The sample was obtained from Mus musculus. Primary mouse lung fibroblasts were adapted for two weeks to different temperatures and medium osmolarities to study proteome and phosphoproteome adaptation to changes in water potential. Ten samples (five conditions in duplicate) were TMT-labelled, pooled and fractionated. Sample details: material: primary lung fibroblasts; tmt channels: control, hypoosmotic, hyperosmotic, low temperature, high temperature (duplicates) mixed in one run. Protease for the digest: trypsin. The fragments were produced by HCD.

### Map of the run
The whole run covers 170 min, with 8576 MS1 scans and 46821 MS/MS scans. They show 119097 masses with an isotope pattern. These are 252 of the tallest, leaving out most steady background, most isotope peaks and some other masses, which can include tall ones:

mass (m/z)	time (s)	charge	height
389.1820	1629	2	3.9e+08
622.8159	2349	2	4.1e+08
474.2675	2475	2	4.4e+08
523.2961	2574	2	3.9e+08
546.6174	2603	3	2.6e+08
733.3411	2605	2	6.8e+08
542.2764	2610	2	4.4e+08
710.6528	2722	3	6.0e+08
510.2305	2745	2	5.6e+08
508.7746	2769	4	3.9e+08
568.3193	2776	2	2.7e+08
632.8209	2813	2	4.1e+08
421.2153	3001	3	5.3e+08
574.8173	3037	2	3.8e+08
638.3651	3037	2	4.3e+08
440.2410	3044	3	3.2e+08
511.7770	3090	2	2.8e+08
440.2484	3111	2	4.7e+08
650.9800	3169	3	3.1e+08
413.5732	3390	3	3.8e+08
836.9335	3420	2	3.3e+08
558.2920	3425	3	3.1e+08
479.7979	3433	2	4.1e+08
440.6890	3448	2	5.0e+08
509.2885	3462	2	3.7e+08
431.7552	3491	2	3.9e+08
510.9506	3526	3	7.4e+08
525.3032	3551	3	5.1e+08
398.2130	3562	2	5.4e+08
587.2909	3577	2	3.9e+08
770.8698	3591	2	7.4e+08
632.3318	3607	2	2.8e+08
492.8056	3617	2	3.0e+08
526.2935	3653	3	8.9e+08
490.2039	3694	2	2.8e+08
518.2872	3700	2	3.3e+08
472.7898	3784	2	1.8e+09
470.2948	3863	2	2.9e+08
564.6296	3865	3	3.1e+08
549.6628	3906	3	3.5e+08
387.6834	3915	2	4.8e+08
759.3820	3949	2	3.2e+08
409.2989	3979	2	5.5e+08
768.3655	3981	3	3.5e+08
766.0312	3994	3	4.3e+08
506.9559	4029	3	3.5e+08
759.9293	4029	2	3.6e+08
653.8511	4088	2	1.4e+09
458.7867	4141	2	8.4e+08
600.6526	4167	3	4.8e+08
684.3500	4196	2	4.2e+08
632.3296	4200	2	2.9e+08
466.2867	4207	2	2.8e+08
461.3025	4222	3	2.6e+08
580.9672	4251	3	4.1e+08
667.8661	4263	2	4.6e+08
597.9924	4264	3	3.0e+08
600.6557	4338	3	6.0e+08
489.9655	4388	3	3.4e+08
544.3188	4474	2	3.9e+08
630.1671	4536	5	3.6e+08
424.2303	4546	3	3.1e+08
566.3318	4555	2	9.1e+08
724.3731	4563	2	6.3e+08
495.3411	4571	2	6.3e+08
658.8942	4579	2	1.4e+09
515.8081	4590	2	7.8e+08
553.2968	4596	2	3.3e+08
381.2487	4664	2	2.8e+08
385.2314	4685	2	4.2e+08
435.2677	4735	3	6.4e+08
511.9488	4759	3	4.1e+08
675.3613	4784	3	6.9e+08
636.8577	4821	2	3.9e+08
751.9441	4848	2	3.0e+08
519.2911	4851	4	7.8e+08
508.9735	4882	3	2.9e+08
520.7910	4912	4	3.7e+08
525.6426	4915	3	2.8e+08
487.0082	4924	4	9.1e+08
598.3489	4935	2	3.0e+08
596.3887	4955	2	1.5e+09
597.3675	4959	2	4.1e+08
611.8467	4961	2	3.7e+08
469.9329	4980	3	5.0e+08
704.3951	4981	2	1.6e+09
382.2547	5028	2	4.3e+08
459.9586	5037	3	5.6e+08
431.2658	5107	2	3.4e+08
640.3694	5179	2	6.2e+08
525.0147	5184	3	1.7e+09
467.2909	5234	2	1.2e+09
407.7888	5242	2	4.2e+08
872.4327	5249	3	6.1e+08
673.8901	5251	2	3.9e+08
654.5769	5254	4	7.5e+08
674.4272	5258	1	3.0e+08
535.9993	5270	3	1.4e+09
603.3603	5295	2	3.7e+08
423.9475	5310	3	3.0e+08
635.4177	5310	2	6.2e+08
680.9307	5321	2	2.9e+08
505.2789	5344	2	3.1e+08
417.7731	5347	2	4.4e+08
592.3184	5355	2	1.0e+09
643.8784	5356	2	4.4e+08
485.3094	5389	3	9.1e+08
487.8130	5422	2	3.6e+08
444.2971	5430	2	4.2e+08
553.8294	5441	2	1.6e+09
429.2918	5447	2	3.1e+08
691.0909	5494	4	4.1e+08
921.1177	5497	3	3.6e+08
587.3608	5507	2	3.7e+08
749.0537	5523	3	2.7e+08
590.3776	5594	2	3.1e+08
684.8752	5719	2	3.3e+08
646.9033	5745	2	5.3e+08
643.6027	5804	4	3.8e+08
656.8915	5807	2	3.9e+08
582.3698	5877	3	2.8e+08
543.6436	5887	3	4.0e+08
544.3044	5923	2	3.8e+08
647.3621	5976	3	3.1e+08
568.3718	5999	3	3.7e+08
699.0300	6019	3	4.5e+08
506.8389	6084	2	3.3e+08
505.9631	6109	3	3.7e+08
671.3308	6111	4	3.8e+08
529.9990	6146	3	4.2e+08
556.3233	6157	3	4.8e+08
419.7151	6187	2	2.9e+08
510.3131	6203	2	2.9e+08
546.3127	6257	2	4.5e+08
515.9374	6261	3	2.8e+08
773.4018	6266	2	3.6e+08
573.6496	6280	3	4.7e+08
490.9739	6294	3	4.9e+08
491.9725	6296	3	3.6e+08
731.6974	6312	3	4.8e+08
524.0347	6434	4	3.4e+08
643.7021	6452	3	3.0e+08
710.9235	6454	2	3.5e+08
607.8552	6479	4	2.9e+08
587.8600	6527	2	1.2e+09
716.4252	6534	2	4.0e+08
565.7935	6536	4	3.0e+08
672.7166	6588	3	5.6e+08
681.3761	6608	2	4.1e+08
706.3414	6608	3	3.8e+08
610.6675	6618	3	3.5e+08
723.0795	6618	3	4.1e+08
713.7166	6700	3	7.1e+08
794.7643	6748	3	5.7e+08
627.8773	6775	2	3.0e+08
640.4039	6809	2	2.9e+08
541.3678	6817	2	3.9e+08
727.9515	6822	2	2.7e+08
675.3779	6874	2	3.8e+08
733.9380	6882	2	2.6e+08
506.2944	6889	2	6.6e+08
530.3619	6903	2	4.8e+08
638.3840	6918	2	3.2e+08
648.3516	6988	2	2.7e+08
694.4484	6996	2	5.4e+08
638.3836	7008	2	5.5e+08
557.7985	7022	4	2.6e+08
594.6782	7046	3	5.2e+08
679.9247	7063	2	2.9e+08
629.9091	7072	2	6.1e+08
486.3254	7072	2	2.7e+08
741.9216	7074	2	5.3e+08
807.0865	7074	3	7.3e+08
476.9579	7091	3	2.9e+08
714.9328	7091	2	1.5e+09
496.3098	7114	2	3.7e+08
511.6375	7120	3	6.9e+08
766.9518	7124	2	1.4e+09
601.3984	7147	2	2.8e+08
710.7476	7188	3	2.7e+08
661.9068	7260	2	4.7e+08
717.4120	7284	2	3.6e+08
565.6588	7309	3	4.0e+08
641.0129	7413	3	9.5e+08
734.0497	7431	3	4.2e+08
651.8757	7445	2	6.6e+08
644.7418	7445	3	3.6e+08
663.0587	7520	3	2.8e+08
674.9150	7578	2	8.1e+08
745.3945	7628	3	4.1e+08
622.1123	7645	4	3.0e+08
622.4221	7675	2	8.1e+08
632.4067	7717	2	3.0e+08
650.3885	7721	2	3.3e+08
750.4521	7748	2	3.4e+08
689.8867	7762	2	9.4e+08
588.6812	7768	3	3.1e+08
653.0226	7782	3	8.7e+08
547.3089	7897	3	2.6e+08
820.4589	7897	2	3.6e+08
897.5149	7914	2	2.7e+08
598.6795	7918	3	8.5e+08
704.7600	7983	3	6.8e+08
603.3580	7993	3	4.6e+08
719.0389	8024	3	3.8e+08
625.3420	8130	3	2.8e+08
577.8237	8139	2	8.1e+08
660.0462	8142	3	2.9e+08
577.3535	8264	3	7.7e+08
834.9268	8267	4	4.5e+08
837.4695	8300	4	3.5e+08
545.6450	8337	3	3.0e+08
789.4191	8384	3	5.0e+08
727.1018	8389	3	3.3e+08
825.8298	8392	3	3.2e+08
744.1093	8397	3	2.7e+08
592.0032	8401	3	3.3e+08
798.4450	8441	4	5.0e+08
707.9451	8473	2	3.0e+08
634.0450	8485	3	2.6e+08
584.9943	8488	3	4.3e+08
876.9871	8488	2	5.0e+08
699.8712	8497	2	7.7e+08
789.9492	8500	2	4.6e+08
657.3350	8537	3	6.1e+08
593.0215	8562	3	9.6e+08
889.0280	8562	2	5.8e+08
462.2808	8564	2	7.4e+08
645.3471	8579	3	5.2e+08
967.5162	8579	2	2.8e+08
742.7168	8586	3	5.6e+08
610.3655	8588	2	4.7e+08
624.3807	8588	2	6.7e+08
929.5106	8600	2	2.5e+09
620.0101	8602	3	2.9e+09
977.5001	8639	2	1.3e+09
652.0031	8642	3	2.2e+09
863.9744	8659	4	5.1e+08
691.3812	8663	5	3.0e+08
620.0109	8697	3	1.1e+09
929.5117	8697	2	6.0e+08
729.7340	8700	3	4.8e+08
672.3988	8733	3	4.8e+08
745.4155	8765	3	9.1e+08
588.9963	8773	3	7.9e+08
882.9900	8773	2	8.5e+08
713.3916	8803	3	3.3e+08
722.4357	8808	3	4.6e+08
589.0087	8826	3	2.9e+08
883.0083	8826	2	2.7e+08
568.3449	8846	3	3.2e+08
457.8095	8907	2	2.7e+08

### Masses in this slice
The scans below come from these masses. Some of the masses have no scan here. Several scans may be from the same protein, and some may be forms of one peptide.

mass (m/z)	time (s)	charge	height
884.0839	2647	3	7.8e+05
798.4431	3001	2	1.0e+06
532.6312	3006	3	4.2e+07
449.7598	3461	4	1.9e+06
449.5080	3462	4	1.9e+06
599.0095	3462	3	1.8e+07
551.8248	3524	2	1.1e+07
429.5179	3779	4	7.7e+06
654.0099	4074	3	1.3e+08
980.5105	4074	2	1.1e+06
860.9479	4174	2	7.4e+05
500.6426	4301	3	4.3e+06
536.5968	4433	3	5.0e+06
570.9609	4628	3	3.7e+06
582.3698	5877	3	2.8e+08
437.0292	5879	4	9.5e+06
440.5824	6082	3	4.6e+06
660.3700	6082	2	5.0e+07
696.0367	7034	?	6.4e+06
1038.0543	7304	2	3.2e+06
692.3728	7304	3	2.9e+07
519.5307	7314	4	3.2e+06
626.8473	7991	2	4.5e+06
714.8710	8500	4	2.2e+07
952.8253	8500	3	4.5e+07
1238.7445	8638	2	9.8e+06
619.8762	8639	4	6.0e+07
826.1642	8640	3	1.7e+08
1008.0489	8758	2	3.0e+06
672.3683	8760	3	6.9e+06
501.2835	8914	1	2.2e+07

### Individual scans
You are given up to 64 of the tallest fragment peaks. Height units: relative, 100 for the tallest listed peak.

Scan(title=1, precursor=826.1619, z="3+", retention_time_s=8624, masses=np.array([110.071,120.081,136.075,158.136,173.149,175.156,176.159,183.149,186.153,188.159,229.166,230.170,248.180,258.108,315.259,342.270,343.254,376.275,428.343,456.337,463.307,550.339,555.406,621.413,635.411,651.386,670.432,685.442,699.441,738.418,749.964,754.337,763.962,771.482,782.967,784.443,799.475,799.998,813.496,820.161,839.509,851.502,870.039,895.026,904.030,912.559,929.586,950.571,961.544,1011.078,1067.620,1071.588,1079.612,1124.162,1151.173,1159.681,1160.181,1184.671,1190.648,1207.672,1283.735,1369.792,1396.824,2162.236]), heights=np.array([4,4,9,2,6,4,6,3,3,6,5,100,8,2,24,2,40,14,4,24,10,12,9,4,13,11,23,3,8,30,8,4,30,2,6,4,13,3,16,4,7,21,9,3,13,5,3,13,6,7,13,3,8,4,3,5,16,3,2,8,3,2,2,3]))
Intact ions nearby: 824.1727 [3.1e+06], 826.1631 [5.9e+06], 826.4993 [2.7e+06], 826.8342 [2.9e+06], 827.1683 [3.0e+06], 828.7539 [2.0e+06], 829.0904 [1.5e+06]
Peak labels: [(376.28, "y1+ +K(+229.16)"), (463.31, "y2+ +S"), (550.34, "y3+ +S"), (651.39, "y4+ +T"), (738.42, "y5+ +S"), (851.50, "y6+ +I"), (950.57, "y7+ +V"), (1079.61, "y8+ +E"), (1207.67, "y9+ +Q"), (782.97, "y10++ +K(+229.16)"), (839.51, "y11++ +L"), (904.03, "y12++ +E"), (961.54, "y13++ +D"), (1011.08, "y14++ +V"), (1067.62, "y15++ +I"), (343.25, "b1+ +(+229.16)-I"), (456.34, "b2+ +I"), (555.41, "b3+ +V"), (670.43, "b4+ +D"), (799.48, "b5+ +E"), (912.56, "b6+ +L"), (635.41, "b7++ +K(+229.16)"), (699.44, "b8++ +Q"), (763.96, "b9++ +E"), (813.50, "b10++ +V"), (870.04, "b11++ +I"), (1190.65, "y9-NH3+"), (895.03, "y12-H2O++"), (315.26, "a1+"), (428.34, "a2+"), (771.48, "a5+"), (820.16, "precursor-H2O+++"), (258.11, "internal QE"), (230.17, "tag ion")]
First choice: (+229.16)-IIVDELK(+229.16)QEVISTSSK(+229.16) (confidence 99%)
From: Small ribosomal subunit protein RACK1 (Rack1, P68040)

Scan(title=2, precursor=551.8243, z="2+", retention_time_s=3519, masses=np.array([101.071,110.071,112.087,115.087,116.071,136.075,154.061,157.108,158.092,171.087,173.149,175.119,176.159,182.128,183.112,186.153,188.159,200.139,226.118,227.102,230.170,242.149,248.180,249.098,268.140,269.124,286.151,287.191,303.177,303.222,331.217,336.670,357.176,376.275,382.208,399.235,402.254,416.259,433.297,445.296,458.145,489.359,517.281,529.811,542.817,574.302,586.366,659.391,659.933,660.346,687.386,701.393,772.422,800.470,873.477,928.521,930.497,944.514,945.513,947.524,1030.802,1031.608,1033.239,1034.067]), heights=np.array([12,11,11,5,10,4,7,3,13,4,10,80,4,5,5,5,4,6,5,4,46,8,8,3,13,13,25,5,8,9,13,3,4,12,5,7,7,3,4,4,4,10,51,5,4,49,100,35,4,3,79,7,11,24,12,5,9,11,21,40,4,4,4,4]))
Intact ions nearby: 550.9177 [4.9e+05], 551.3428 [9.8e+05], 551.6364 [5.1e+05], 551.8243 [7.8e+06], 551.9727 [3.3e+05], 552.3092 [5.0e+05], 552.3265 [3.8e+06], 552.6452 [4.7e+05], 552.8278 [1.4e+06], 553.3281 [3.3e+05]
Peak labels: [(175.12, "y1+ +R"), (303.18, "y2+ +Q"), (416.26, "y3+ +I"), (586.37, "y5+ +GL"), (701.39, "y6+ +D"), (331.22, "b1+ +(+229.16)-T"), (402.25, "b2+ +A"), (517.28, "b3+ +D"), (574.30, "b4+ +G"), (687.39, "b5+ +L"), (800.47, "b6+ +I"), (928.52, "b7+ +Q"), (157.11, "y1-H2O+"), (158.09, "y1-NH3+"), (286.15, "y2-NH3+"), (399.24, "y3-NH3+"), (303.22, "a1+"), (659.39, "a5+"), (542.82, "precursor-H2O++"), (242.15, "internal IQ"), (357.18, "internal ADGL"), (101.07, "immonium Q"), (112.09, "immonium R-NH3"), (230.17, "tag ion")]
First choice: (+229.16)-TADGLIQR (confidence 99%)
From: Neutral alpha-glucosidase AB (Ganab, Q8BHN3)

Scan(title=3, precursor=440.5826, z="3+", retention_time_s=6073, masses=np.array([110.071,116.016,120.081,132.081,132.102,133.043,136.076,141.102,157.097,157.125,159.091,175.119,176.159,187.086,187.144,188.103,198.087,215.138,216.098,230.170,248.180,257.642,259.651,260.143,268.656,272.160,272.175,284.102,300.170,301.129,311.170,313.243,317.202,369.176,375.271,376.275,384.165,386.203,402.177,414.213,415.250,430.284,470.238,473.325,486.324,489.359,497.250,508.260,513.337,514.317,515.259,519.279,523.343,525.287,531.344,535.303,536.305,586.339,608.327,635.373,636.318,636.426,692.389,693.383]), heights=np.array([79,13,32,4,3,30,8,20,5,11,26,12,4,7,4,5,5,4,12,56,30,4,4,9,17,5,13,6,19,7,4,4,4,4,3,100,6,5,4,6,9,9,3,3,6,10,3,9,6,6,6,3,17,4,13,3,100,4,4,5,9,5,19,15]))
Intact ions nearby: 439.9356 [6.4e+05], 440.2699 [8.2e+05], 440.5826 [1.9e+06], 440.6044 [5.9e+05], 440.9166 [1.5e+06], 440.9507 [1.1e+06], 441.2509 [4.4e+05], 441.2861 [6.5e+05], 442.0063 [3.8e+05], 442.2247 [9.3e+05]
Peak labels: [(376.28, "y1+ +K(+229.16)"), (536.31, "y2+ +C(+57.02)"), (268.66, "y2++"), (635.37, "y3+ +V"), (692.39, "y4+ +G"), (300.17, "b2+ +LW"), (414.21, "b3+ +N"), (515.26, "b4+ +T"), (519.28, "y2-NH3+"), (260.14, "y2-NH3++"), (497.25, "b4-H2O+"), (272.18, "a2+"), (272.16, "internal TLG"), (384.17, "internal WNT-H2O"), (386.20, "internal NTLG"), (402.18, "internal WNT"), (133.04, "immonium C(cam)"), (159.09, "immonium W"), (230.17, "tag ion")]
First choice: LWNTLGVC(+57.02)K(+229.16) (confidence 99%)
From: Small ribosomal subunit protein RACK1 (Rack1, P68040)

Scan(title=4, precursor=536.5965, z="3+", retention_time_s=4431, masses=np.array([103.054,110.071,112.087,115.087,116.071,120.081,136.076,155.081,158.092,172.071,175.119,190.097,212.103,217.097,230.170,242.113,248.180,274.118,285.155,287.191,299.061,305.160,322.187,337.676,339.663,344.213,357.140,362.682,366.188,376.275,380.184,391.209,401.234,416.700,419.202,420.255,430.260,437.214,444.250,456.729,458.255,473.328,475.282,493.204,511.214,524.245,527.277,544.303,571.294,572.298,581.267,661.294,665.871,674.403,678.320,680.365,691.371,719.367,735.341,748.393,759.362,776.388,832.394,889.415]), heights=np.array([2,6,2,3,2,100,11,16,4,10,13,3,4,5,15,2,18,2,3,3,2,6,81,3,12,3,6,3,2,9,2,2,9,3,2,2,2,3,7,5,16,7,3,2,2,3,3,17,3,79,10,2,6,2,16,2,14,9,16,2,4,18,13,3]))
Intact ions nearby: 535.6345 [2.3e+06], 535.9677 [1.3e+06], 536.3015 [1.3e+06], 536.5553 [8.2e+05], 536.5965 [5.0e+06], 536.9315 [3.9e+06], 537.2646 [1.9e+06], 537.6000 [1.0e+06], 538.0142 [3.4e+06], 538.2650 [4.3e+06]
Peak labels: [(175.12, "y1+ +R"), (322.19, "y2+ +F"), (437.21, "y3+ +N(+0.98)"), (524.25, "y4+ +S"), (581.27, "y5+ +G"), (678.32, "y6+ +P"), (339.66, "y6++"), (735.34, "y7+ +G"), (832.39, "y8+ +P"), (416.70, "y8++"), (889.42, "y9+ +G"), (661.29, "y14++"), (287.19, "b1+ +(+229.16)-G"), (344.21, "b2+ +G"), (401.23, "b3+ +G"), (458.26, "b4+ +G"), (572.30, "b5+ +N"), (719.37, "b6+ +F"), (776.39, "b7+ +G"), (158.09, "y1-NH3+"), (305.16, "y2-NH3+"), (419.20, "y3-H2O+"), (759.36, "b7-NH3+"), (430.26, "a4+"), (544.30, "a5+"), (691.37, "a6+"), (748.39, "a7+"), (155.08, "internal GP"), (172.07, "internal GN"), (212.10, "internal GPG"), (242.11, "internal PGS"), (357.14, "internal PGSN(+0.98)"), (511.21, "internal PGPGSN(+0.98)"), (112.09, "immonium R-NH3"), (120.08, "immonium F"), (230.17, "tag ion")]
First choice: (+229.16)-GGGGNFGPGPGSN(+0.98)FR (confidence 99%)
From: Heterogeneous nuclear ribonucleoproteins A2/B1 (Hnrnpa2b1, O88569)

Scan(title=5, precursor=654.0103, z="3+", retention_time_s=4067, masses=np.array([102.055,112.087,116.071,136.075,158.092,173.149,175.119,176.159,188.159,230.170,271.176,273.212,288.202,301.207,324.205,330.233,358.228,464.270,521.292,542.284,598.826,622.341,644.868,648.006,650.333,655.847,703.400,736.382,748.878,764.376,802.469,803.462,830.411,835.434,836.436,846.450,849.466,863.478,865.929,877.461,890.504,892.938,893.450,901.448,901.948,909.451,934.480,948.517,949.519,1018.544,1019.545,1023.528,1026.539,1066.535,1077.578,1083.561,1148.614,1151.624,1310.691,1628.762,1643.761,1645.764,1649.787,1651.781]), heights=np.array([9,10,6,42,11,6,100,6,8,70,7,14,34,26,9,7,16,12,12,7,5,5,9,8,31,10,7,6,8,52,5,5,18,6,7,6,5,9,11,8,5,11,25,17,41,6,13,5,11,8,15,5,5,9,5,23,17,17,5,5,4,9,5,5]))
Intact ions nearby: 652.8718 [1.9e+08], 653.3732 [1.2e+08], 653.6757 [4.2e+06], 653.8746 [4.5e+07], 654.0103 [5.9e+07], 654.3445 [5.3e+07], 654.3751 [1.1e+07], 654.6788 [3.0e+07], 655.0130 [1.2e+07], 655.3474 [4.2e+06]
Peak labels: [(175.12, "y1+ +R"), (324.21, "y3++ +K(+229.16)D"), (863.48, "y5+ +SE"), (1026.54, "y6+ +Y"), (1083.56, "y7+ +G"), (542.28, "y7++"), (598.83, "y8++ +I"), (1310.69, "y9+ +N"), (655.85, "y9++"), (748.88, "y11++ +GE"), (830.41, "y12++ +Y"), (301.21, "b1+ +(+229.16)-A"), (464.27, "b2+ +Y"), (521.29, "b3+ +G"), (650.33, "b4+ +E"), (764.38, "b5+ +N"), (877.46, "b6+ +I"), (934.48, "b7+ +G"), (893.45, "b12++"), (158.09, "y1-NH3+"), (846.45, "y5-NH3+"), (1066.54, "y7-NH3+"), (273.21, "a1+"), (622.34, "a4+"), (736.38, "a5+"), (849.47, "a6+"), (648.01, "precursor-H2O+++"), (102.06, "immonium E"), (112.09, "immonium R-NH3"), (136.08, "immonium Y"), (230.17, "tag ion")]
First choice: (+229.16)-AYGENIGYSEK(+229.16)DR (confidence 99%)
From: Sodium/potassium-transporting ATPase subunit beta-1 (Atp1b1, P14094)

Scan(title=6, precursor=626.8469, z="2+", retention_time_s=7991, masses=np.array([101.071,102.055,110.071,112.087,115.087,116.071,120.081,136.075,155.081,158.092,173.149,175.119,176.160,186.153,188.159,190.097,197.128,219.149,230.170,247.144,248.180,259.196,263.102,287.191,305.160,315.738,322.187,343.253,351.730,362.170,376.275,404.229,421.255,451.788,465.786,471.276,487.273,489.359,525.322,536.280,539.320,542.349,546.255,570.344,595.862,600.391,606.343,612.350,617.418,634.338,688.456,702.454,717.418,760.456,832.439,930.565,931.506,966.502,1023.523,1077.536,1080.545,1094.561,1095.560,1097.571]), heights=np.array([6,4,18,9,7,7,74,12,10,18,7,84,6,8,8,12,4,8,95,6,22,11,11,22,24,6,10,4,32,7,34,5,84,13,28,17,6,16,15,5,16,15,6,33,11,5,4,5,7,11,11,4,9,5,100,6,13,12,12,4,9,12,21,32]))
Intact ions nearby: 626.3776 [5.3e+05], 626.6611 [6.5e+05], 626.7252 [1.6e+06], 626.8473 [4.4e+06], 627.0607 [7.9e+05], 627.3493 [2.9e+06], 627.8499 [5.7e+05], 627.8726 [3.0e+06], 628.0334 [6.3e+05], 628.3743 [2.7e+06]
Peak labels: [(175.12, "y1+ +R"), (322.19, "y2+ +F"), (421.26, "y3+ +V"), (536.28, "y4+ +D"), (966.50, "y8+"), (287.19, "b1+ +(+229.16)-G"), (471.28, "b3+ +PS"), (570.34, "b4+ +V"), (717.42, "b5+ +F"), (832.44, "b6+ +D"), (931.51, "b7+ +V"), (158.09, "y1-NH3+"), (305.16, "y2-NH3+"), (404.23, "y3-NH3+"), (259.20, "a1+"), (542.35, "a4+"), (219.15, "internal VF-CO"), (247.14, "internal VF"), (263.10, "internal FD"), (362.17, "internal VFD"), (546.26, "internal PSVFD"), (112.09, "immonium R-NH3"), (120.08, "immonium F"), (230.17, "tag ion")]
First choice: (+229.16)-GPSVFDVFR (confidence 99%)
From: Neutral alpha-glucosidase AB (Ganab, Q8BHN3)

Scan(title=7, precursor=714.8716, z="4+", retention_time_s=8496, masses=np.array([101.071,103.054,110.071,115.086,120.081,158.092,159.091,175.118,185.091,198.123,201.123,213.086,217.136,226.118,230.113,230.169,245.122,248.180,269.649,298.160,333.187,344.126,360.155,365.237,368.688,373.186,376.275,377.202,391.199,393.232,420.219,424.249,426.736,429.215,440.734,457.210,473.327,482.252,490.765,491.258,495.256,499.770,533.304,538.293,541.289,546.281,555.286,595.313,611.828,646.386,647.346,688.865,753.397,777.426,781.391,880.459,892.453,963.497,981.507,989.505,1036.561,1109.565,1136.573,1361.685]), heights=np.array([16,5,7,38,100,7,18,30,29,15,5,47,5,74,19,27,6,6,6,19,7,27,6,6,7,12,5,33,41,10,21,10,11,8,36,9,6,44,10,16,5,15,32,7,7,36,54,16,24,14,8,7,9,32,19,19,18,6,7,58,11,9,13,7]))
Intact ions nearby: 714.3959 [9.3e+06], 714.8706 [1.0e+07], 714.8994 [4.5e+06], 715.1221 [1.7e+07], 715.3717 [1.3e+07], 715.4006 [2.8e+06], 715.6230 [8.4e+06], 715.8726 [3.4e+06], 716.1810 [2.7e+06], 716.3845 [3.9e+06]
Peak labels: [(175.12, "y1+ +R"), (333.19, "y3+ +AS"), (420.22, "y4+ +S"), (533.30, "y5+ +L"), (646.39, "y6+ +I"), (777.43, "y7+ +M"), (892.45, "y8+ +D"), (989.51, "y9+ +P"), (495.26, "y9++"), (1136.57, "y10+ +F"), (1361.69, "y12+ +PQ"), (424.25, "b2+ +(+229.16)-GH"), (538.29, "b3+ +N"), (269.65, "b3++"), (595.31, "b4+ +G"), (298.16, "b4++"), (781.39, "b5+ +W"), (391.20, "b5++"), (880.46, "b6+ +V"), (440.73, "b6++"), (981.51, "b7+ +T"), (491.26, "b7++"), (1109.57, "b8+ +Q"), (555.29, "b8++"), (611.83, "b9++ +I"), (647.35, "b10++ +A"), (158.09, "y1-NH3+"), (245.12, "y2-NH3+"), (963.50, "b7-H2O+"), (482.25, "b7-H2O++"), (546.28, "b8-H2O++"), (688.87, "b11-H2O++"), (753.40, "a5+"), (185.09, "internal PD-CO"), (198.12, "internal PQ-CO"), (201.12, "internal VT"), (213.09, "internal PD"), (226.12, "internal PQ"), (230.11, "internal TQ"), (344.13, "internal PDM"), (360.16, "internal FPD"), (373.19, "internal PQF"), (457.21, "internal PDMI"), (101.07, "immonium Q"), (110.07, "immonium H"), (120.08, "immonium F"), (159.09, "immonium W"), (230.17, "tag ion")]
First choice: (+229.16)-GHNGWVTQIATTPQFPDMILSASR (confidence 99%)
From: Small ribosomal subunit protein RACK1 (Rack1, P68040)

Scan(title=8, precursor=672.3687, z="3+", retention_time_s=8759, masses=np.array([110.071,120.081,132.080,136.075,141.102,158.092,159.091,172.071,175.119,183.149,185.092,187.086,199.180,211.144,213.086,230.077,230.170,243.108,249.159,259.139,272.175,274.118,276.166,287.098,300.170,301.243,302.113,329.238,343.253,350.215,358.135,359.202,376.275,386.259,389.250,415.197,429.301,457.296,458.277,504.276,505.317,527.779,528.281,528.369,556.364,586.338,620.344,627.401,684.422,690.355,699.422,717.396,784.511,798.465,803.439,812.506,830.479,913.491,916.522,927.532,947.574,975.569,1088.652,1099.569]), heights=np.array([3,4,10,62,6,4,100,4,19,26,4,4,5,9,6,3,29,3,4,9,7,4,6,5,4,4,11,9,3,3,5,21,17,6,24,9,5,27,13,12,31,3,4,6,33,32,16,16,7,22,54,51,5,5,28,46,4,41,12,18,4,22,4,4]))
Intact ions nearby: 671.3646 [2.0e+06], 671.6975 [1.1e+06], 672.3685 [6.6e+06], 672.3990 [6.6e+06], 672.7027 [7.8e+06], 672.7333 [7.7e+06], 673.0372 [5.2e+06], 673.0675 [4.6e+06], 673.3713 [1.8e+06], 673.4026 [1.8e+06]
Peak labels: [(175.12, "y1+ +R"), (276.17, "y2+ +T"), (389.25, "y3+ +I"), (504.28, "y4+ +D"), (690.36, "y5+ +W"), (803.44, "y6+ +I"), (916.52, "y7+ +I"), (329.24, "b1+ +(+229.16)-V"), (386.26, "b2+ +G"), (457.30, "b3+ +A"), (556.36, "b4+ +V"), (627.40, "b5+ +A"), (684.42, "b6+ +G"), (798.47, "b7+ +N"), (913.49, "b8+ +D"), (1099.57, "b9+ +W"), (158.09, "y1-NH3+"), (259.14, "y2-NH3+"), (301.24, "a1+"), (429.30, "a3+"), (528.37, "a4+"), (172.07, "internal GN"), (230.08, "internal ND"), (243.11, "internal AGN"), (272.18, "internal WI-CO"), (274.12, "internal DW-CO"), (287.10, "internal GND"), (300.17, "internal WI"), (302.11, "internal DW"), (358.14, "internal AGND"), (415.20, "internal DWI"), (528.28, "internal DWII"), (159.09, "immonium W"), (230.17, "tag ion")]
First choice: (+229.16)-VGAVAGNDWIIWDITR (confidence 99%)
From: Nucleoporin Nup37 (Nup37, Q9CWU9)
Probable second peptide in the scan: (+229.16)-LDQLIYIPLPDEK(+229.16), 3+, precursor 672.40. Ions: y1+ 376.28, b2+ 458.28, y2+ 505.32, b3+ 586.34, y3+ 620.34, b4+ 699.42, y4+ 717.40, b5+ 812.51, y5+ 830.48, y6+ 927.53, b6+ 975.57, b7+ 1088.65

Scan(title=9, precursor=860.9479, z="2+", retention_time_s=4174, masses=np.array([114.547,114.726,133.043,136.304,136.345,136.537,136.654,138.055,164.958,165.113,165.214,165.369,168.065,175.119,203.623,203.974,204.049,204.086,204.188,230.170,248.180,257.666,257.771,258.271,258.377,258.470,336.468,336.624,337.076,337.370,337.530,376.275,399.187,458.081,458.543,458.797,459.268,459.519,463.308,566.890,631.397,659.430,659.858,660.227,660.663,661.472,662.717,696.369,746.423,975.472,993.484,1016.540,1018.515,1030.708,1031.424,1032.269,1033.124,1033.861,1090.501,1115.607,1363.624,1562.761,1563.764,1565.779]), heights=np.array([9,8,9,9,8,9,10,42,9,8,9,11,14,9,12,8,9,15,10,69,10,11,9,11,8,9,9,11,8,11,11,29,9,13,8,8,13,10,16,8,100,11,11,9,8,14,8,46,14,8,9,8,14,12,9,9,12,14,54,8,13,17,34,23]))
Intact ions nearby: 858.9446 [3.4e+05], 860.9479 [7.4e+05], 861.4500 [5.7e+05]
Peak labels: [(376.28, "y1+ +K(+229.16)"), (463.31, "y2+ +S"), (631.40, "y4+ +PA"), (746.42, "y5+ +D"), (696.37, "y10++"), (975.47, "b8+"), (1090.50, "b9+ +D"), (1016.54, "y7-NH3+"), (1115.61, "y8-NH3+"), (133.04, "immonium C(cam)"), (230.17, "tag ion")]
First choice: LTDC(+57.02)VVMRDPASK(+229.16) (confidence 75%)
From: Heterogeneous nuclear ribonucleoproteins A2/B1 (Hnrnpa2b1, O88569), if the peptide is right

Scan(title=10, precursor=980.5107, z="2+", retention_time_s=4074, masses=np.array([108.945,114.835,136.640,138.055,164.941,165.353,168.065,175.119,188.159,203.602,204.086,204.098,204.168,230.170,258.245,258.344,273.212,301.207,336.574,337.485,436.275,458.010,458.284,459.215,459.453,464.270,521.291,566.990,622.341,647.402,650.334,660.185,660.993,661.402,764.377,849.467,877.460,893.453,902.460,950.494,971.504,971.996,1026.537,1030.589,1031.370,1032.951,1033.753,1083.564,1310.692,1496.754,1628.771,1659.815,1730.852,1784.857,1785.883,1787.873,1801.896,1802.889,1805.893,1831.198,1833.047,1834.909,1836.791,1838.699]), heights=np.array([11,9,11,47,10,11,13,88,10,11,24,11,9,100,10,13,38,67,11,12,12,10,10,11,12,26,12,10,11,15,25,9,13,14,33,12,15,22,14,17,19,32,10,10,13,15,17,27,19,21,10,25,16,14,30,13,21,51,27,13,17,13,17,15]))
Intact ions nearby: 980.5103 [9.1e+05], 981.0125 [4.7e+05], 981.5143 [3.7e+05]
Same neutral mass as scan 5, in a different charge state and at about the same time. The peaks in common include that scan's b4+, b5+, b6+, b12++, y1+, y6+, y7+ and y9+.
Peak labels: [(175.12, "y1+ +R"), (647.40, "y3+ +K(+229.16)D"), (1026.54, "y6+ +YSE"), (1083.56, "y7+ +G"), (1310.69, "y9+ +NI"), (1496.75, "y11+ +GE"), (1659.82, "y12+ +Y"), (301.21, "b1+ +(+229.16)-A"), (464.27, "b2+ +Y"), (521.29, "b3+ +G"), (650.33, "b4+ +E"), (764.38, "b5+ +N"), (877.46, "b6+ +I"), (893.45, "b12++"), (273.21, "a1+"), (436.28, "a2+"), (622.34, "a4+"), (849.47, "a6+"), (971.50, "precursor-H2O++"), (972.00, "precursor-NH3++"), (230.17, "tag ion")]
First choice: (+229.16)-AYGENIGYSEK(+229.16)DR (confidence 99%)
From: Sodium/potassium-transporting ATPase subunit beta-1 (Atp1b1, P14094)

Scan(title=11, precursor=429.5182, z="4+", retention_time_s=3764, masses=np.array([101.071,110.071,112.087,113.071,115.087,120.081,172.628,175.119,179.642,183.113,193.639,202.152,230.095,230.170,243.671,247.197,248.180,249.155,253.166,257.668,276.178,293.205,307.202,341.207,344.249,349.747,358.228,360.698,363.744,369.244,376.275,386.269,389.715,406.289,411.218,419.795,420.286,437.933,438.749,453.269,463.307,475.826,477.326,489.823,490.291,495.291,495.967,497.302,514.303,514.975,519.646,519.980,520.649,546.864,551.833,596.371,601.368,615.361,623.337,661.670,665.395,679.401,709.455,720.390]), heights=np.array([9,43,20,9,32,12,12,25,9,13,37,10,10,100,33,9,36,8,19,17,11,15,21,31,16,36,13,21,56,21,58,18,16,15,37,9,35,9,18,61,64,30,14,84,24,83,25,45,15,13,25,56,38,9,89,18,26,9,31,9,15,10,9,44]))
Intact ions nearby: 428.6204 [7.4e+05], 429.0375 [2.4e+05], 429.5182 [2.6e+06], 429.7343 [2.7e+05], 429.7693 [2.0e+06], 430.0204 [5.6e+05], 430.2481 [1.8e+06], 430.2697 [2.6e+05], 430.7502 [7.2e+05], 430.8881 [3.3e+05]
Peak labels: [(376.28, "y1+ +K(+229.16)"), (463.31, "y2+ +S"), (623.34, "y3+ +C(+57.02)"), (720.39, "y4+ +P"), (360.70, "y4++"), (438.75, "y5++ +R"), (495.29, "y6++ +I"), (551.83, "y7++ +L"), (601.37, "y8++ +V"), (665.40, "y9++ +Q"), (386.27, "b1+ +(+229.16)-R"), (193.64, "b1++"), (257.67, "b2++ +Q"), (307.20, "b3++ +V"), (363.74, "b4++ +L"), (420.29, "b5++ +I"), (546.86, "b7++ +RP"), (497.30, "b2-NH3+"), (249.16, "b2-NH3++"), (596.37, "b3-NH3+"), (709.46, "b4-NH3+"), (489.82, "b6-NH3++"), (101.07, "immonium Q"), (112.09, "immonium R-NH3"), (230.17, "tag ion")]
First choice: (+229.16)-RQVLIRPC(+57.02)SK(+229.16) (confidence 99%)
From: Small ribosomal subunit protein uS8 (Rps15a, P62245)

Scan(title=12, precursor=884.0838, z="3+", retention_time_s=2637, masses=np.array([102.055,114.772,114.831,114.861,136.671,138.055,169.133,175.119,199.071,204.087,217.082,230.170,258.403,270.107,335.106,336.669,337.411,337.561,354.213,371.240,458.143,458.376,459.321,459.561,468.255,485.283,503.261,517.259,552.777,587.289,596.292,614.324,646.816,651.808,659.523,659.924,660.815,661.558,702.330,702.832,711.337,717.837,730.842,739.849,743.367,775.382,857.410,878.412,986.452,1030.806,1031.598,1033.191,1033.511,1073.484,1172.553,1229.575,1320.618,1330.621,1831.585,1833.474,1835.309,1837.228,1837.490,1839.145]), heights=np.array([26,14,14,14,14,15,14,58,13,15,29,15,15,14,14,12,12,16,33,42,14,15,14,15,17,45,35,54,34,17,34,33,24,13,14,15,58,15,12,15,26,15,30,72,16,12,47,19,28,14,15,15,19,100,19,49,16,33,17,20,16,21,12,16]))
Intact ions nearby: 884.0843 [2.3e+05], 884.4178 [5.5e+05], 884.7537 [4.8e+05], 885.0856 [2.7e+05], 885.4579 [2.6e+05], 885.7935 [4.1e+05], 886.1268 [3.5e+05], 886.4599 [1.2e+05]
Peak labels: [(175.12, "y1+ +R"), (371.24, "y3+ +PV"), (485.28, "y4+ +N"), (614.32, "y5+ +E"), (743.37, "y6+ +E"), (857.41, "y7+ +N"), (986.45, "y8+ +E"), (1073.48, "y9+ +S"), (1172.55, "y10+ +V"), (1229.58, "y11+ +G"), (1330.62, "y12+ +T"), (1033.51, "b7+"), (517.26, "b7++"), (552.78, "b8++ +A"), (596.29, "b9++ +S"), (1320.62, "b10+ +E"), (660.82, "b10++"), (711.34, "b11++ +T"), (739.85, "b12++ +G"), (354.21, "y3-NH3+"), (468.26, "y4-NH3+"), (587.29, "b9-H2O++"), (651.81, "b10-H2O++"), (702.33, "b11-H2O++"), (702.83, "b11-NH3++"), (730.84, "b12-H2O++"), (878.41, "precursor-NH3+++"), (199.07, "internal SE-H2O"), (217.08, "internal SE"), (102.06, "immonium E"), (230.17, "tag ion")]
First choice: (+229.16)-SREQSSEASETGVSENEENPVR (confidence 99%)
From: Sister chromatid cohesion protein PDS5 homolog A (Pds5a, Q6A026)

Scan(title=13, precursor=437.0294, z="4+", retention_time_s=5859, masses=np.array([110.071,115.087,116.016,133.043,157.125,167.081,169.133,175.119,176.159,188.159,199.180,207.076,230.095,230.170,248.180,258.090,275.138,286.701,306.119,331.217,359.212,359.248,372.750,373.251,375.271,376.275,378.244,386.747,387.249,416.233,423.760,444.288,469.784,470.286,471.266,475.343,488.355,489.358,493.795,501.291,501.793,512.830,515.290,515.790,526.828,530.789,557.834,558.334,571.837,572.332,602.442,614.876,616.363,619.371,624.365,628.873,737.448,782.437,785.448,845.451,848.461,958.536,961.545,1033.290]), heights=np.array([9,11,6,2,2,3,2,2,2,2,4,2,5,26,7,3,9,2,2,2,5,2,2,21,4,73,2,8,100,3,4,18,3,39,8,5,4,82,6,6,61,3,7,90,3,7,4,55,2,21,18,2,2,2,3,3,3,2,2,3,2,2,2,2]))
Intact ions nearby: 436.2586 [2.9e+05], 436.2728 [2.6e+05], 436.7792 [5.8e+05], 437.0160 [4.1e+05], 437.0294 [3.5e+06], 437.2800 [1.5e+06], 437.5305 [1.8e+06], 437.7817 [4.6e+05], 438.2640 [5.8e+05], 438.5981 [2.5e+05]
Peak labels: [(376.28, "y1+ +K(+229.16)"), (489.36, "y2+ +I"), (602.44, "y3+ +I"), (359.21, "b1+ +(+229.16)-E"), (416.23, "b2+ +G"), (387.25, "b3++ +K(+229.16)"), (515.79, "b5++ +PC(+57.02)"), (572.33, "b6++ +I"), (628.87, "b7++ +I"), (359.25, "y1-NH3+"), (378.24, "b3-H2O++"), (331.22, "a1+"), (230.10, "internal PC(+57.02)-CO"), (258.09, "internal PC(+57.02)"), (133.04, "immonium C(cam)"), (230.17, "tag ion")]
First choice: (+229.16)-EGK(+229.16)PC(+57.02)IIIK(+229.16) (confidence 99%)
From: Sodium/potassium-transporting ATPase subunit beta-1 (Atp1b1, P14094)

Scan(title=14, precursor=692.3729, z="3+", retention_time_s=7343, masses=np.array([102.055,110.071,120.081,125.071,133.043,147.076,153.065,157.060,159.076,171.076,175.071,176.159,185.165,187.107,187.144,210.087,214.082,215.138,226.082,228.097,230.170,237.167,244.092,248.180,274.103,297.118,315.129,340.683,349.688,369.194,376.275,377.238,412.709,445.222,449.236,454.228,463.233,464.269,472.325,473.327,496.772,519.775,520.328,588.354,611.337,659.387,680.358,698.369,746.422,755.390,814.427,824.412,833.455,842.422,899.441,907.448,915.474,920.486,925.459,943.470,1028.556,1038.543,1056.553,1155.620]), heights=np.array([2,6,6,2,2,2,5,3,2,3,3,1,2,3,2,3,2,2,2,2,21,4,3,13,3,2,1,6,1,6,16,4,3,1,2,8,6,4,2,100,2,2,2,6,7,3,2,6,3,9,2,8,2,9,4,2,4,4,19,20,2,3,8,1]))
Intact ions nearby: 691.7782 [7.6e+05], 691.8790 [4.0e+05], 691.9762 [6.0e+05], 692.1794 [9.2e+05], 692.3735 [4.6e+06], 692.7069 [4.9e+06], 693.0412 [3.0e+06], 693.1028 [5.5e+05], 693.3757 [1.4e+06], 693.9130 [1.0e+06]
Peak labels: [(376.28, "y1+ +K(+229.16)"), (473.33, "y2+ +P"), (237.17, "y2++"), (588.35, "y3+ +D"), (659.39, "y4+ +A"), (746.42, "y5+ +S"), (833.46, "y6+ +S"), (920.49, "y7+ +S"), (377.24, "b1+ +(+229.16)-F"), (464.27, "b2+ +S"), (611.34, "b3+ +F"), (698.37, "b4+ +S"), (755.39, "b5+ +G"), (842.42, "b6+ +S"), (943.47, "b7+ +T"), (1056.55, "b8+ +L"), (1155.62, "b9+ +V"), (680.36, "b4-H2O+"), (824.41, "b6-H2O+"), (925.46, "b7-H2O+"), (1038.54, "b8-H2O+"), (814.43, "a6+"), (915.47, "a7+"), (1028.56, "a8+"), (147.08, "internal SS-CO"), (157.06, "internal SS-H2O"), (159.08, "internal SA"), (175.07, "internal SS"), (187.11, "internal VS"), (187.14, "internal TL-CO"), (215.14, "internal TL"), (274.10, "internal SAD"), (120.08, "immonium F"), (230.17, "tag ion")]
First choice: (+229.16)-FSFSGSTLVSSSADPK(+229.16) (confidence 99%)
From: Neutral alpha-glucosidase AB (Ganab, Q8BHN3)

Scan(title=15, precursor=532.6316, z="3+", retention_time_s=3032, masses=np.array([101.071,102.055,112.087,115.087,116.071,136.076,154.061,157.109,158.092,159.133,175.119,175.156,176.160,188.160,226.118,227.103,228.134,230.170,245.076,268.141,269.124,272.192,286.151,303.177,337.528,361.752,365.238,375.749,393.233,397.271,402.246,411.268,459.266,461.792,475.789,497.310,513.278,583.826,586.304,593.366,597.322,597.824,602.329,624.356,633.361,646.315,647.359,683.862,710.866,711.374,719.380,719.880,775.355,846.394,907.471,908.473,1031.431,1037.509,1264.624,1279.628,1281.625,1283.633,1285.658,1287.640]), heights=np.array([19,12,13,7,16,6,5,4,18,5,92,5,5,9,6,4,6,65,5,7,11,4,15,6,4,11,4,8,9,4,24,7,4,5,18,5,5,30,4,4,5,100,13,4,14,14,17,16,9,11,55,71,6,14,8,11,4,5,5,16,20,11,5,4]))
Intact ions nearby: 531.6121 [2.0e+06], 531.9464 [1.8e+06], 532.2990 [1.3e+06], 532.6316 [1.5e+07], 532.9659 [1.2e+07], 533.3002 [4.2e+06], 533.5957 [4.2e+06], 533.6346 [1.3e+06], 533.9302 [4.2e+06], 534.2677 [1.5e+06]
Peak labels: [(175.12, "y1+ +R"), (303.18, "y2+ +Q"), (402.25, "y3+ +V"), (646.32, "y5+ +DE"), (775.36, "y6+ +E"), (846.39, "y7+ +A"), (602.33, "y8++ +K(+229.16)"), (393.23, "b1+ +(+229.16)-Y"), (375.75, "b2++ +K(+229.16)"), (411.27, "b3++ +A"), (475.79, "b4++ +E"), (597.82, "b6++ +DE"), (647.36, "b7++ +V"), (157.11, "y1-H2O+"), (158.09, "y1-NH3+"), (286.15, "y2-NH3+"), (513.28, "y4-H2O+"), (365.24, "a1+"), (228.13, "internal VQ"), (245.08, "internal ED"), (101.07, "immonium Q"), (102.06, "immonium E"), (112.09, "immonium R-NH3"), (136.08, "immonium Y"), (230.17, "tag ion")]
First choice: (+229.16)-YK(+229.16)AEDEVQR (confidence 99%)
From: Heat shock 70 kDa protein 1A (Hspa1a, Q61696) (or a close relative)

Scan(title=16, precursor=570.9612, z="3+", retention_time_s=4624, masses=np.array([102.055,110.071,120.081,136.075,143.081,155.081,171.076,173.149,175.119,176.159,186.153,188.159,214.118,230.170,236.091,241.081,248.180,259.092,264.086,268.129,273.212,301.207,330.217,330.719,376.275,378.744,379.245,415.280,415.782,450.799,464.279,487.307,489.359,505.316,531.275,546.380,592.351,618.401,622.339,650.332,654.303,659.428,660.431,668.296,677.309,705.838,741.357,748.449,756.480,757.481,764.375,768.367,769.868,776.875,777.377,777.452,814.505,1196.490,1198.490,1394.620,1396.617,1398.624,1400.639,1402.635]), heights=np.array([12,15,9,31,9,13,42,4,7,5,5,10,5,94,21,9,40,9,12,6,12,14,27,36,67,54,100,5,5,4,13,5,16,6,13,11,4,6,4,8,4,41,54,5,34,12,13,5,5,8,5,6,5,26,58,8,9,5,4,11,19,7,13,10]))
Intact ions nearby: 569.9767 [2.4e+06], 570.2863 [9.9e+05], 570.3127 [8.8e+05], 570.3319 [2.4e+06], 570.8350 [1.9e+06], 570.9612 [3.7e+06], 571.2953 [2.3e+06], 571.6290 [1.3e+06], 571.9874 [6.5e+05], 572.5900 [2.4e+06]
Peak labels: none made
First choice: not identified

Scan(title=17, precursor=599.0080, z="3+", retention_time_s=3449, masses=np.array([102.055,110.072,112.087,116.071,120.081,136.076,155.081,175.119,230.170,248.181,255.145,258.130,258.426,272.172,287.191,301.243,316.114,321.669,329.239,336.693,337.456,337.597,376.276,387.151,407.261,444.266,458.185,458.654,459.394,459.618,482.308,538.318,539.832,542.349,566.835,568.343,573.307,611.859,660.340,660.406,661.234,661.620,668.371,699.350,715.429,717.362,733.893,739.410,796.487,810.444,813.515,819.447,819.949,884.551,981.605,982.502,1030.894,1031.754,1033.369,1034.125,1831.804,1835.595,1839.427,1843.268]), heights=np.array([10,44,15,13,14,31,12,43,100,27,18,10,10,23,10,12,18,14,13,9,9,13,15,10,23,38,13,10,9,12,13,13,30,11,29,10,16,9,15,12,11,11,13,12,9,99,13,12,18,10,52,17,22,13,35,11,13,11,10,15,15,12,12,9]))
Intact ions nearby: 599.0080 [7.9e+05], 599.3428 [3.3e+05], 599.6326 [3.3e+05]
Peak labels: [(175.12, "y1+ +R"), (272.17, "y2+ +P"), (813.52, "y5+ +PSK(+229.16)"), (407.26, "y5++"), (884.55, "y6+ +A"), (981.61, "y7+ +P"), (539.83, "y8++ +P"), (568.34, "y9++ +G"), (611.86, "y10++ +S"), (733.89, "y12++ +DE"), (329.24, "b1+ +(+229.16)-V"), (444.27, "b2+ +D"), (573.31, "b3+ +E"), (660.34, "b4+ +S"), (717.36, "b5+ +G"), (982.50, "b8+ +PPA"), (255.15, "y2-NH3+"), (796.49, "y5-NH3+"), (699.35, "b5-H2O+"), (301.24, "a1+"), (155.08, "internal GP"), (542.35, "internal PSK(+229.16)"), (102.06, "immonium E"), (112.09, "immonium R-NH3"), (230.17, "tag ion")]
First choice: (+229.16)-VDESGPPAPSK(+229.16)PR (confidence 99%)
From: Sister chromatid cohesion protein PDS5 homolog A (Pds5a, Q6A026)

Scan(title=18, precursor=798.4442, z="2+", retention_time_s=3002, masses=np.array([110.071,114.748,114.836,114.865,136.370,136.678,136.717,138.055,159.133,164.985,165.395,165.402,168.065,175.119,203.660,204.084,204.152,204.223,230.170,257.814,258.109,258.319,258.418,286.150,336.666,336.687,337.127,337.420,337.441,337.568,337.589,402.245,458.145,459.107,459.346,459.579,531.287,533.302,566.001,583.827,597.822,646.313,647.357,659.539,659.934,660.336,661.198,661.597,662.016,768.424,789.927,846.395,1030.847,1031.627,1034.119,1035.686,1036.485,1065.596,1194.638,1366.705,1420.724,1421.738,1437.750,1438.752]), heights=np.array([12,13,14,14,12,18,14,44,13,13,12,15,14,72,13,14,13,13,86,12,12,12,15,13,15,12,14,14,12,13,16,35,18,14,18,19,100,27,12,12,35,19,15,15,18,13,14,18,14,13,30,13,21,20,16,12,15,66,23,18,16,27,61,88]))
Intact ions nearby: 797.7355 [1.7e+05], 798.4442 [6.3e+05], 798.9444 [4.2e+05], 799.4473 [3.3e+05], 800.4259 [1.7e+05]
The same neutral mass as scan 15, in a different charge state. Recurring here: that scan's b6++, b7++, y1+, y3+, y5+ and y7+.
Peak labels: [(175.12, "y1+ +R"), (402.25, "y3+ +VQ"), (531.29, "y4+ +E"), (646.31, "y5+ +D"), (846.40, "y7+ +AE"), (1065.60, "b5+"), (533.30, "b5++"), (1194.64, "b6+ +E"), (597.82, "b6++"), (647.36, "b7++ +V"), (286.15, "y2-NH3+"), (789.93, "precursor-NH3++"), (230.17, "tag ion")]
First choice: (+229.16)-YK(+229.16)AEDEVQR (confidence 99%)
From: Heat shock 70 kDa protein 1A (Hspa1a, Q61696) (or a close relative)

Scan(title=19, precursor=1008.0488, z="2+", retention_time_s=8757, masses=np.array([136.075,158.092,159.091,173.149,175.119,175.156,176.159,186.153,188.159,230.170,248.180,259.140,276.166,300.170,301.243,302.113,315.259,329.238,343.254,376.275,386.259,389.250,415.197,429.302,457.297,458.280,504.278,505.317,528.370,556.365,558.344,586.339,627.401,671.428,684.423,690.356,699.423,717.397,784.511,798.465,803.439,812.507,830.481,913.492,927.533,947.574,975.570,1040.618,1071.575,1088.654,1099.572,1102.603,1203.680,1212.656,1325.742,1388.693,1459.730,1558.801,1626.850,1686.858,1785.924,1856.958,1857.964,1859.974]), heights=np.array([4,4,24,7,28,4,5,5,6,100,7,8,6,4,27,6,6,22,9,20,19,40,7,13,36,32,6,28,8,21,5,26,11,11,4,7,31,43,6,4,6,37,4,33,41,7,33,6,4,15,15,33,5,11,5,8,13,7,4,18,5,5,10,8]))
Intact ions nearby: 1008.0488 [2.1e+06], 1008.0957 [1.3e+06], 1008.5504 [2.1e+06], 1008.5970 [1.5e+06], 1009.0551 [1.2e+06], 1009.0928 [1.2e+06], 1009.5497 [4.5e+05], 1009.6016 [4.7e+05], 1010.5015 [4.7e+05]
Same neutral mass as scan 8, at another charge and at about the same time. Recurring here: that scan's b8+, b9+, y1+, y2+, y3+, y4+, y5+ and y6+.
Peak labels: [(175.12, "y1+ +R"), (276.17, "y2+ +T"), (389.25, "y3+ +I"), (504.28, "y4+ +D"), (690.36, "y5+ +W"), (803.44, "y6+ +I"), (1102.60, "y8+ +WI"), (1388.69, "y11+ +GND"), (1459.73, "y12+ +A"), (1558.80, "y13+ +V"), (1686.86, "y15+ +GA"), (329.24, "b1+ +(+229.16)-V"), (386.26, "b2+ +G"), (457.30, "b3+ +A"), (556.37, "b4+ +V"), (627.40, "b5+ +A"), (684.42, "b6+ +G"), (798.47, "b7+ +N"), (913.49, "b8+ +D"), (1099.57, "b9+ +W"), (1212.66, "b10+ +I"), (1325.74, "b11+ +I"), (1626.85, "b13+ +WD"), (158.09, "y1-NH3+"), (259.14, "y2-NH3+"), (301.24, "a1+"), (429.30, "a3+"), (528.37, "a4+"), (1071.58, "a9+"), (300.17, "internal WI"), (302.11, "internal DW"), (415.20, "internal DWI"), (159.09, "immonium W"), (230.17, "tag ion")]
First choice: (+229.16)-VGAVAGNDWIIWDITR (confidence 99%)
From: Nucleoporin Nup37 (Nup37, Q9CWU9)
Probable second peptide in the scan: (+229.16)-LDQLIYIPLPDEK(+229.16), 2+, precursor 1008.10. Ions: y1+ 376.28, b2+ 458.28, y2+ 505.32, b3+ 586.34, b4+ 699.42, y4+ 717.40, b5+ 812.51, y5+ 830.48, y6+ 927.53, b6+ 975.57, y7+ 1040.62, b7+ 1088.65, y8+ 1203.68

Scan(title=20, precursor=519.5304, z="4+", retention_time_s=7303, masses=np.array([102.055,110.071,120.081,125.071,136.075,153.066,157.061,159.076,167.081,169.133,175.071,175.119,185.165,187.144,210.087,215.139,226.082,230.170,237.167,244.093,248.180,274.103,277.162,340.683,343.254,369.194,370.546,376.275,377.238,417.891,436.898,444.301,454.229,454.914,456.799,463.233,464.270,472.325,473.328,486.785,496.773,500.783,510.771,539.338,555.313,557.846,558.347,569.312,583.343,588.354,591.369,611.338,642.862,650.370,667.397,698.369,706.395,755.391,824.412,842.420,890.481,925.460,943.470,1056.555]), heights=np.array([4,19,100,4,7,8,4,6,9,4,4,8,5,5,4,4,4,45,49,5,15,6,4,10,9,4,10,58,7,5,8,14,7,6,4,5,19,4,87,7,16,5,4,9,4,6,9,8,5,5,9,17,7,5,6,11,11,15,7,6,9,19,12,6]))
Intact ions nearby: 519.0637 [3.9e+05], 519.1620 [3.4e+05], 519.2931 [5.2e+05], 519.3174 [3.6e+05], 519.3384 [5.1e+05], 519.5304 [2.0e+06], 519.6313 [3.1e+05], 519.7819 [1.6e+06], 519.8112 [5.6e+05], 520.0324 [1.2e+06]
Same neutral mass as scan 14, at another charge. Recurring here: scan 14's b5+, b6+, b7+, b8+, y1+, y2+, y2++ and y3+.
Peak labels: [(376.28, "y1+ +K(+229.16)"), (473.33, "y2+ +P"), (237.17, "y2++"), (588.35, "y3+ +D"), (377.24, "b1+ +(+229.16)-F"), (464.27, "b2+ +S"), (611.34, "b3+ +F"), (698.37, "b4+ +S"), (755.39, "b5+ +G"), (842.42, "b6+ +S"), (943.47, "b7+ +T"), (1056.56, "b8+ +L"), (824.41, "b6-H2O+"), (925.46, "b7-H2O+"), (583.34, "a3+"), (157.06, "internal SS-H2O"), (159.08, "internal SA"), (175.07, "internal SS"), (187.14, "internal TL-CO"), (215.14, "internal TL"), (274.10, "internal SAD"), (120.08, "immonium F"), (230.17, "tag ion")]
First choice: (+229.16)-FSFSGSTLVSSSADPK(+229.16) (confidence 99%)
From: Neutral alpha-glucosidase AB (Ganab, Q8BHN3)

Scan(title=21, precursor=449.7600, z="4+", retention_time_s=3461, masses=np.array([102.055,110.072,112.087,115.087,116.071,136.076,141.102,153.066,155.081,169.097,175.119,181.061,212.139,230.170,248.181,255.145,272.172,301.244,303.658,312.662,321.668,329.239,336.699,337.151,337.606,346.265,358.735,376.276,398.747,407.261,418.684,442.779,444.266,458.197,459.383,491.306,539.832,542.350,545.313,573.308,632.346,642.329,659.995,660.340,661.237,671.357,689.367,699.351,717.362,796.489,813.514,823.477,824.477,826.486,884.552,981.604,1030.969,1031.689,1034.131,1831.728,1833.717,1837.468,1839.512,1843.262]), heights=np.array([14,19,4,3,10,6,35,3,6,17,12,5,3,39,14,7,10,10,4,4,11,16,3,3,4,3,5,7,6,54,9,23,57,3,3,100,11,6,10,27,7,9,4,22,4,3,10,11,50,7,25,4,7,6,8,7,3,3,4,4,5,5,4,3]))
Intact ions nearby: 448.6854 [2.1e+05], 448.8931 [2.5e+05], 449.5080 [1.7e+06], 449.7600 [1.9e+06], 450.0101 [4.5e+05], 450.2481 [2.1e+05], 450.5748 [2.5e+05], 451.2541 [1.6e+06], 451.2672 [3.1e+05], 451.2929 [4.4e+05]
Peak labels: [(175.12, "y1+ +R"), (272.17, "y2+ +P"), (358.74, "y4++ +SK(+229.16)"), (813.51, "y5+ +P"), (407.26, "y5++"), (884.55, "y6+ +A"), (442.78, "y6++"), (981.60, "y7+ +P"), (491.31, "y7++"), (539.83, "y8++ +P"), (329.24, "b1+ +(+229.16)-V"), (444.27, "b2+ +D"), (573.31, "b3+ +E"), (660.34, "b4+ +S"), (717.36, "b5+ +G"), (255.15, "y2-NH3+"), (796.49, "y5-NH3+"), (398.75, "y5-NH3++"), (642.33, "b4-H2O+"), (699.35, "b5-H2O+"), (301.24, "a1+"), (545.31, "a3+"), (632.35, "a4+"), (689.37, "a5+"), (141.10, "internal PA-CO"), (155.08, "internal GP"), (169.10, "internal PA"), (542.35, "internal PSK(+229.16)"), (102.06, "immonium E"), (112.09, "immonium R-NH3"), (230.17, "tag ion")]
First choice: (+229.16)-VDESGPPAPSK(+229.16)PR at M+1 (confidence 99%)
From: Sister chromatid cohesion protein PDS5 homolog A (Pds5a, Q6A026)

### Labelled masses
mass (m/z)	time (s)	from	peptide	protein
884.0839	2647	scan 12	(+229.16)-SREQSSEASETGVSENEENPVR	Pds5a
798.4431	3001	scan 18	(+229.16)-YK(+229.16)AEDEVQR	Hspa1a (or a close relative)
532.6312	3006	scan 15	(+229.16)-YK(+229.16)AEDEVQR	Hspa1a (or a close relative)
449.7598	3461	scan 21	(+229.16)-VDESGPPAPSK(+229.16)PR at M+1	Pds5a
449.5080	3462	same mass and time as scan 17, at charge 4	(+229.16)-VDESGPPAPSK(+229.16)PR	Pds5a
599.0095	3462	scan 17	(+229.16)-VDESGPPAPSK(+229.16)PR	Pds5a
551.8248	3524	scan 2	(+229.16)-TADGLIQR	Ganab
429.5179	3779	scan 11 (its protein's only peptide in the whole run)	(+229.16)-RQVLIRPC(+57.02)SK(+229.16)	Rps15a (rests on one peptide)
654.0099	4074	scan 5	(+229.16)-AYGENIGYSEK(+229.16)DR	Atp1b1
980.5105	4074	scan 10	(+229.16)-AYGENIGYSEK(+229.16)DR	Atp1b1
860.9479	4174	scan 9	LTDC(+57.02)VVMRDPASK(+229.16) (uncertain)	Hnrnpa2b1, if the peptide is right
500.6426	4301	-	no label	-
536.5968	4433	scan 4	(+229.16)-GGGGNFGPGPGSN(+0.98)FR	Hnrnpa2b1
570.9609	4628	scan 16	no label	-
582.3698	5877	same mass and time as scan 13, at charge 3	(+229.16)-EGK(+229.16)PC(+57.02)IIIK(+229.16)	Atp1b1
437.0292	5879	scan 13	(+229.16)-EGK(+229.16)PC(+57.02)IIIK(+229.16)	Atp1b1
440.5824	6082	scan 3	LWNTLGVC(+57.02)K(+229.16)	Rack1
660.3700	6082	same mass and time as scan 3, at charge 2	LWNTLGVC(+57.02)K(+229.16)	Rack1
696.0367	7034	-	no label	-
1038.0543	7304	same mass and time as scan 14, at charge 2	(+229.16)-FSFSGSTLVSSSADPK(+229.16)	Ganab
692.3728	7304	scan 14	(+229.16)-FSFSGSTLVSSSADPK(+229.16)	Ganab
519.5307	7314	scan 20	(+229.16)-FSFSGSTLVSSSADPK(+229.16)	Ganab
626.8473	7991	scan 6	(+229.16)-GPSVFDVFR	Ganab
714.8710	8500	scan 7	(+229.16)-GHNGWVTQIATTPQFPDMILSASR	Rack1
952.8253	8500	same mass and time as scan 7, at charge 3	(+229.16)-GHNGWVTQIATTPQFPDMILSASR	Rack1
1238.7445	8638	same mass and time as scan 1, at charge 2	(+229.16)-IIVDELK(+229.16)QEVISTSSK(+229.16)	Rack1
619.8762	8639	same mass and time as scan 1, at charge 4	(+229.16)-IIVDELK(+229.16)QEVISTSSK(+229.16)	Rack1
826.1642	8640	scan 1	(+229.16)-IIVDELK(+229.16)QEVISTSSK(+229.16)	Rack1
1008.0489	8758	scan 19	(+229.16)-VGAVAGNDWIIWDITR	Nup37
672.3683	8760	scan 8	(+229.16)-VGAVAGNDWIIWDITR	Nup37
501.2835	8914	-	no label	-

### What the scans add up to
- Scans 1, 3 and 7: 3 peptides of Small ribosomal subunit protein RACK1 (Rack1, P68040). These scans cover residues 13-36, 131-139 and 265-280 of its 317 residues.
- Scans 2, 6, 14 and 20: 3 peptides of Neutral alpha-glucosidase AB (Ganab, Q8BHN3). These scans cover residues 369-377, 583-590 and 865-880 of its 944 residues.
- Scans 5, 10 and 13: 2 peptides of Sodium/potassium-transporting ATPase subunit beta-1 (Atp1b1, P14094). These scans cover residues 171-179 and 279-291 of its 304 residues.
- Scans 12, 17 and 21: 2 peptides of Sister chromatid cohesion protein PDS5 homolog A (Pds5a, Q6A026). These scans cover residues 1181-1202 and 1255-1267 of its 1332 residues.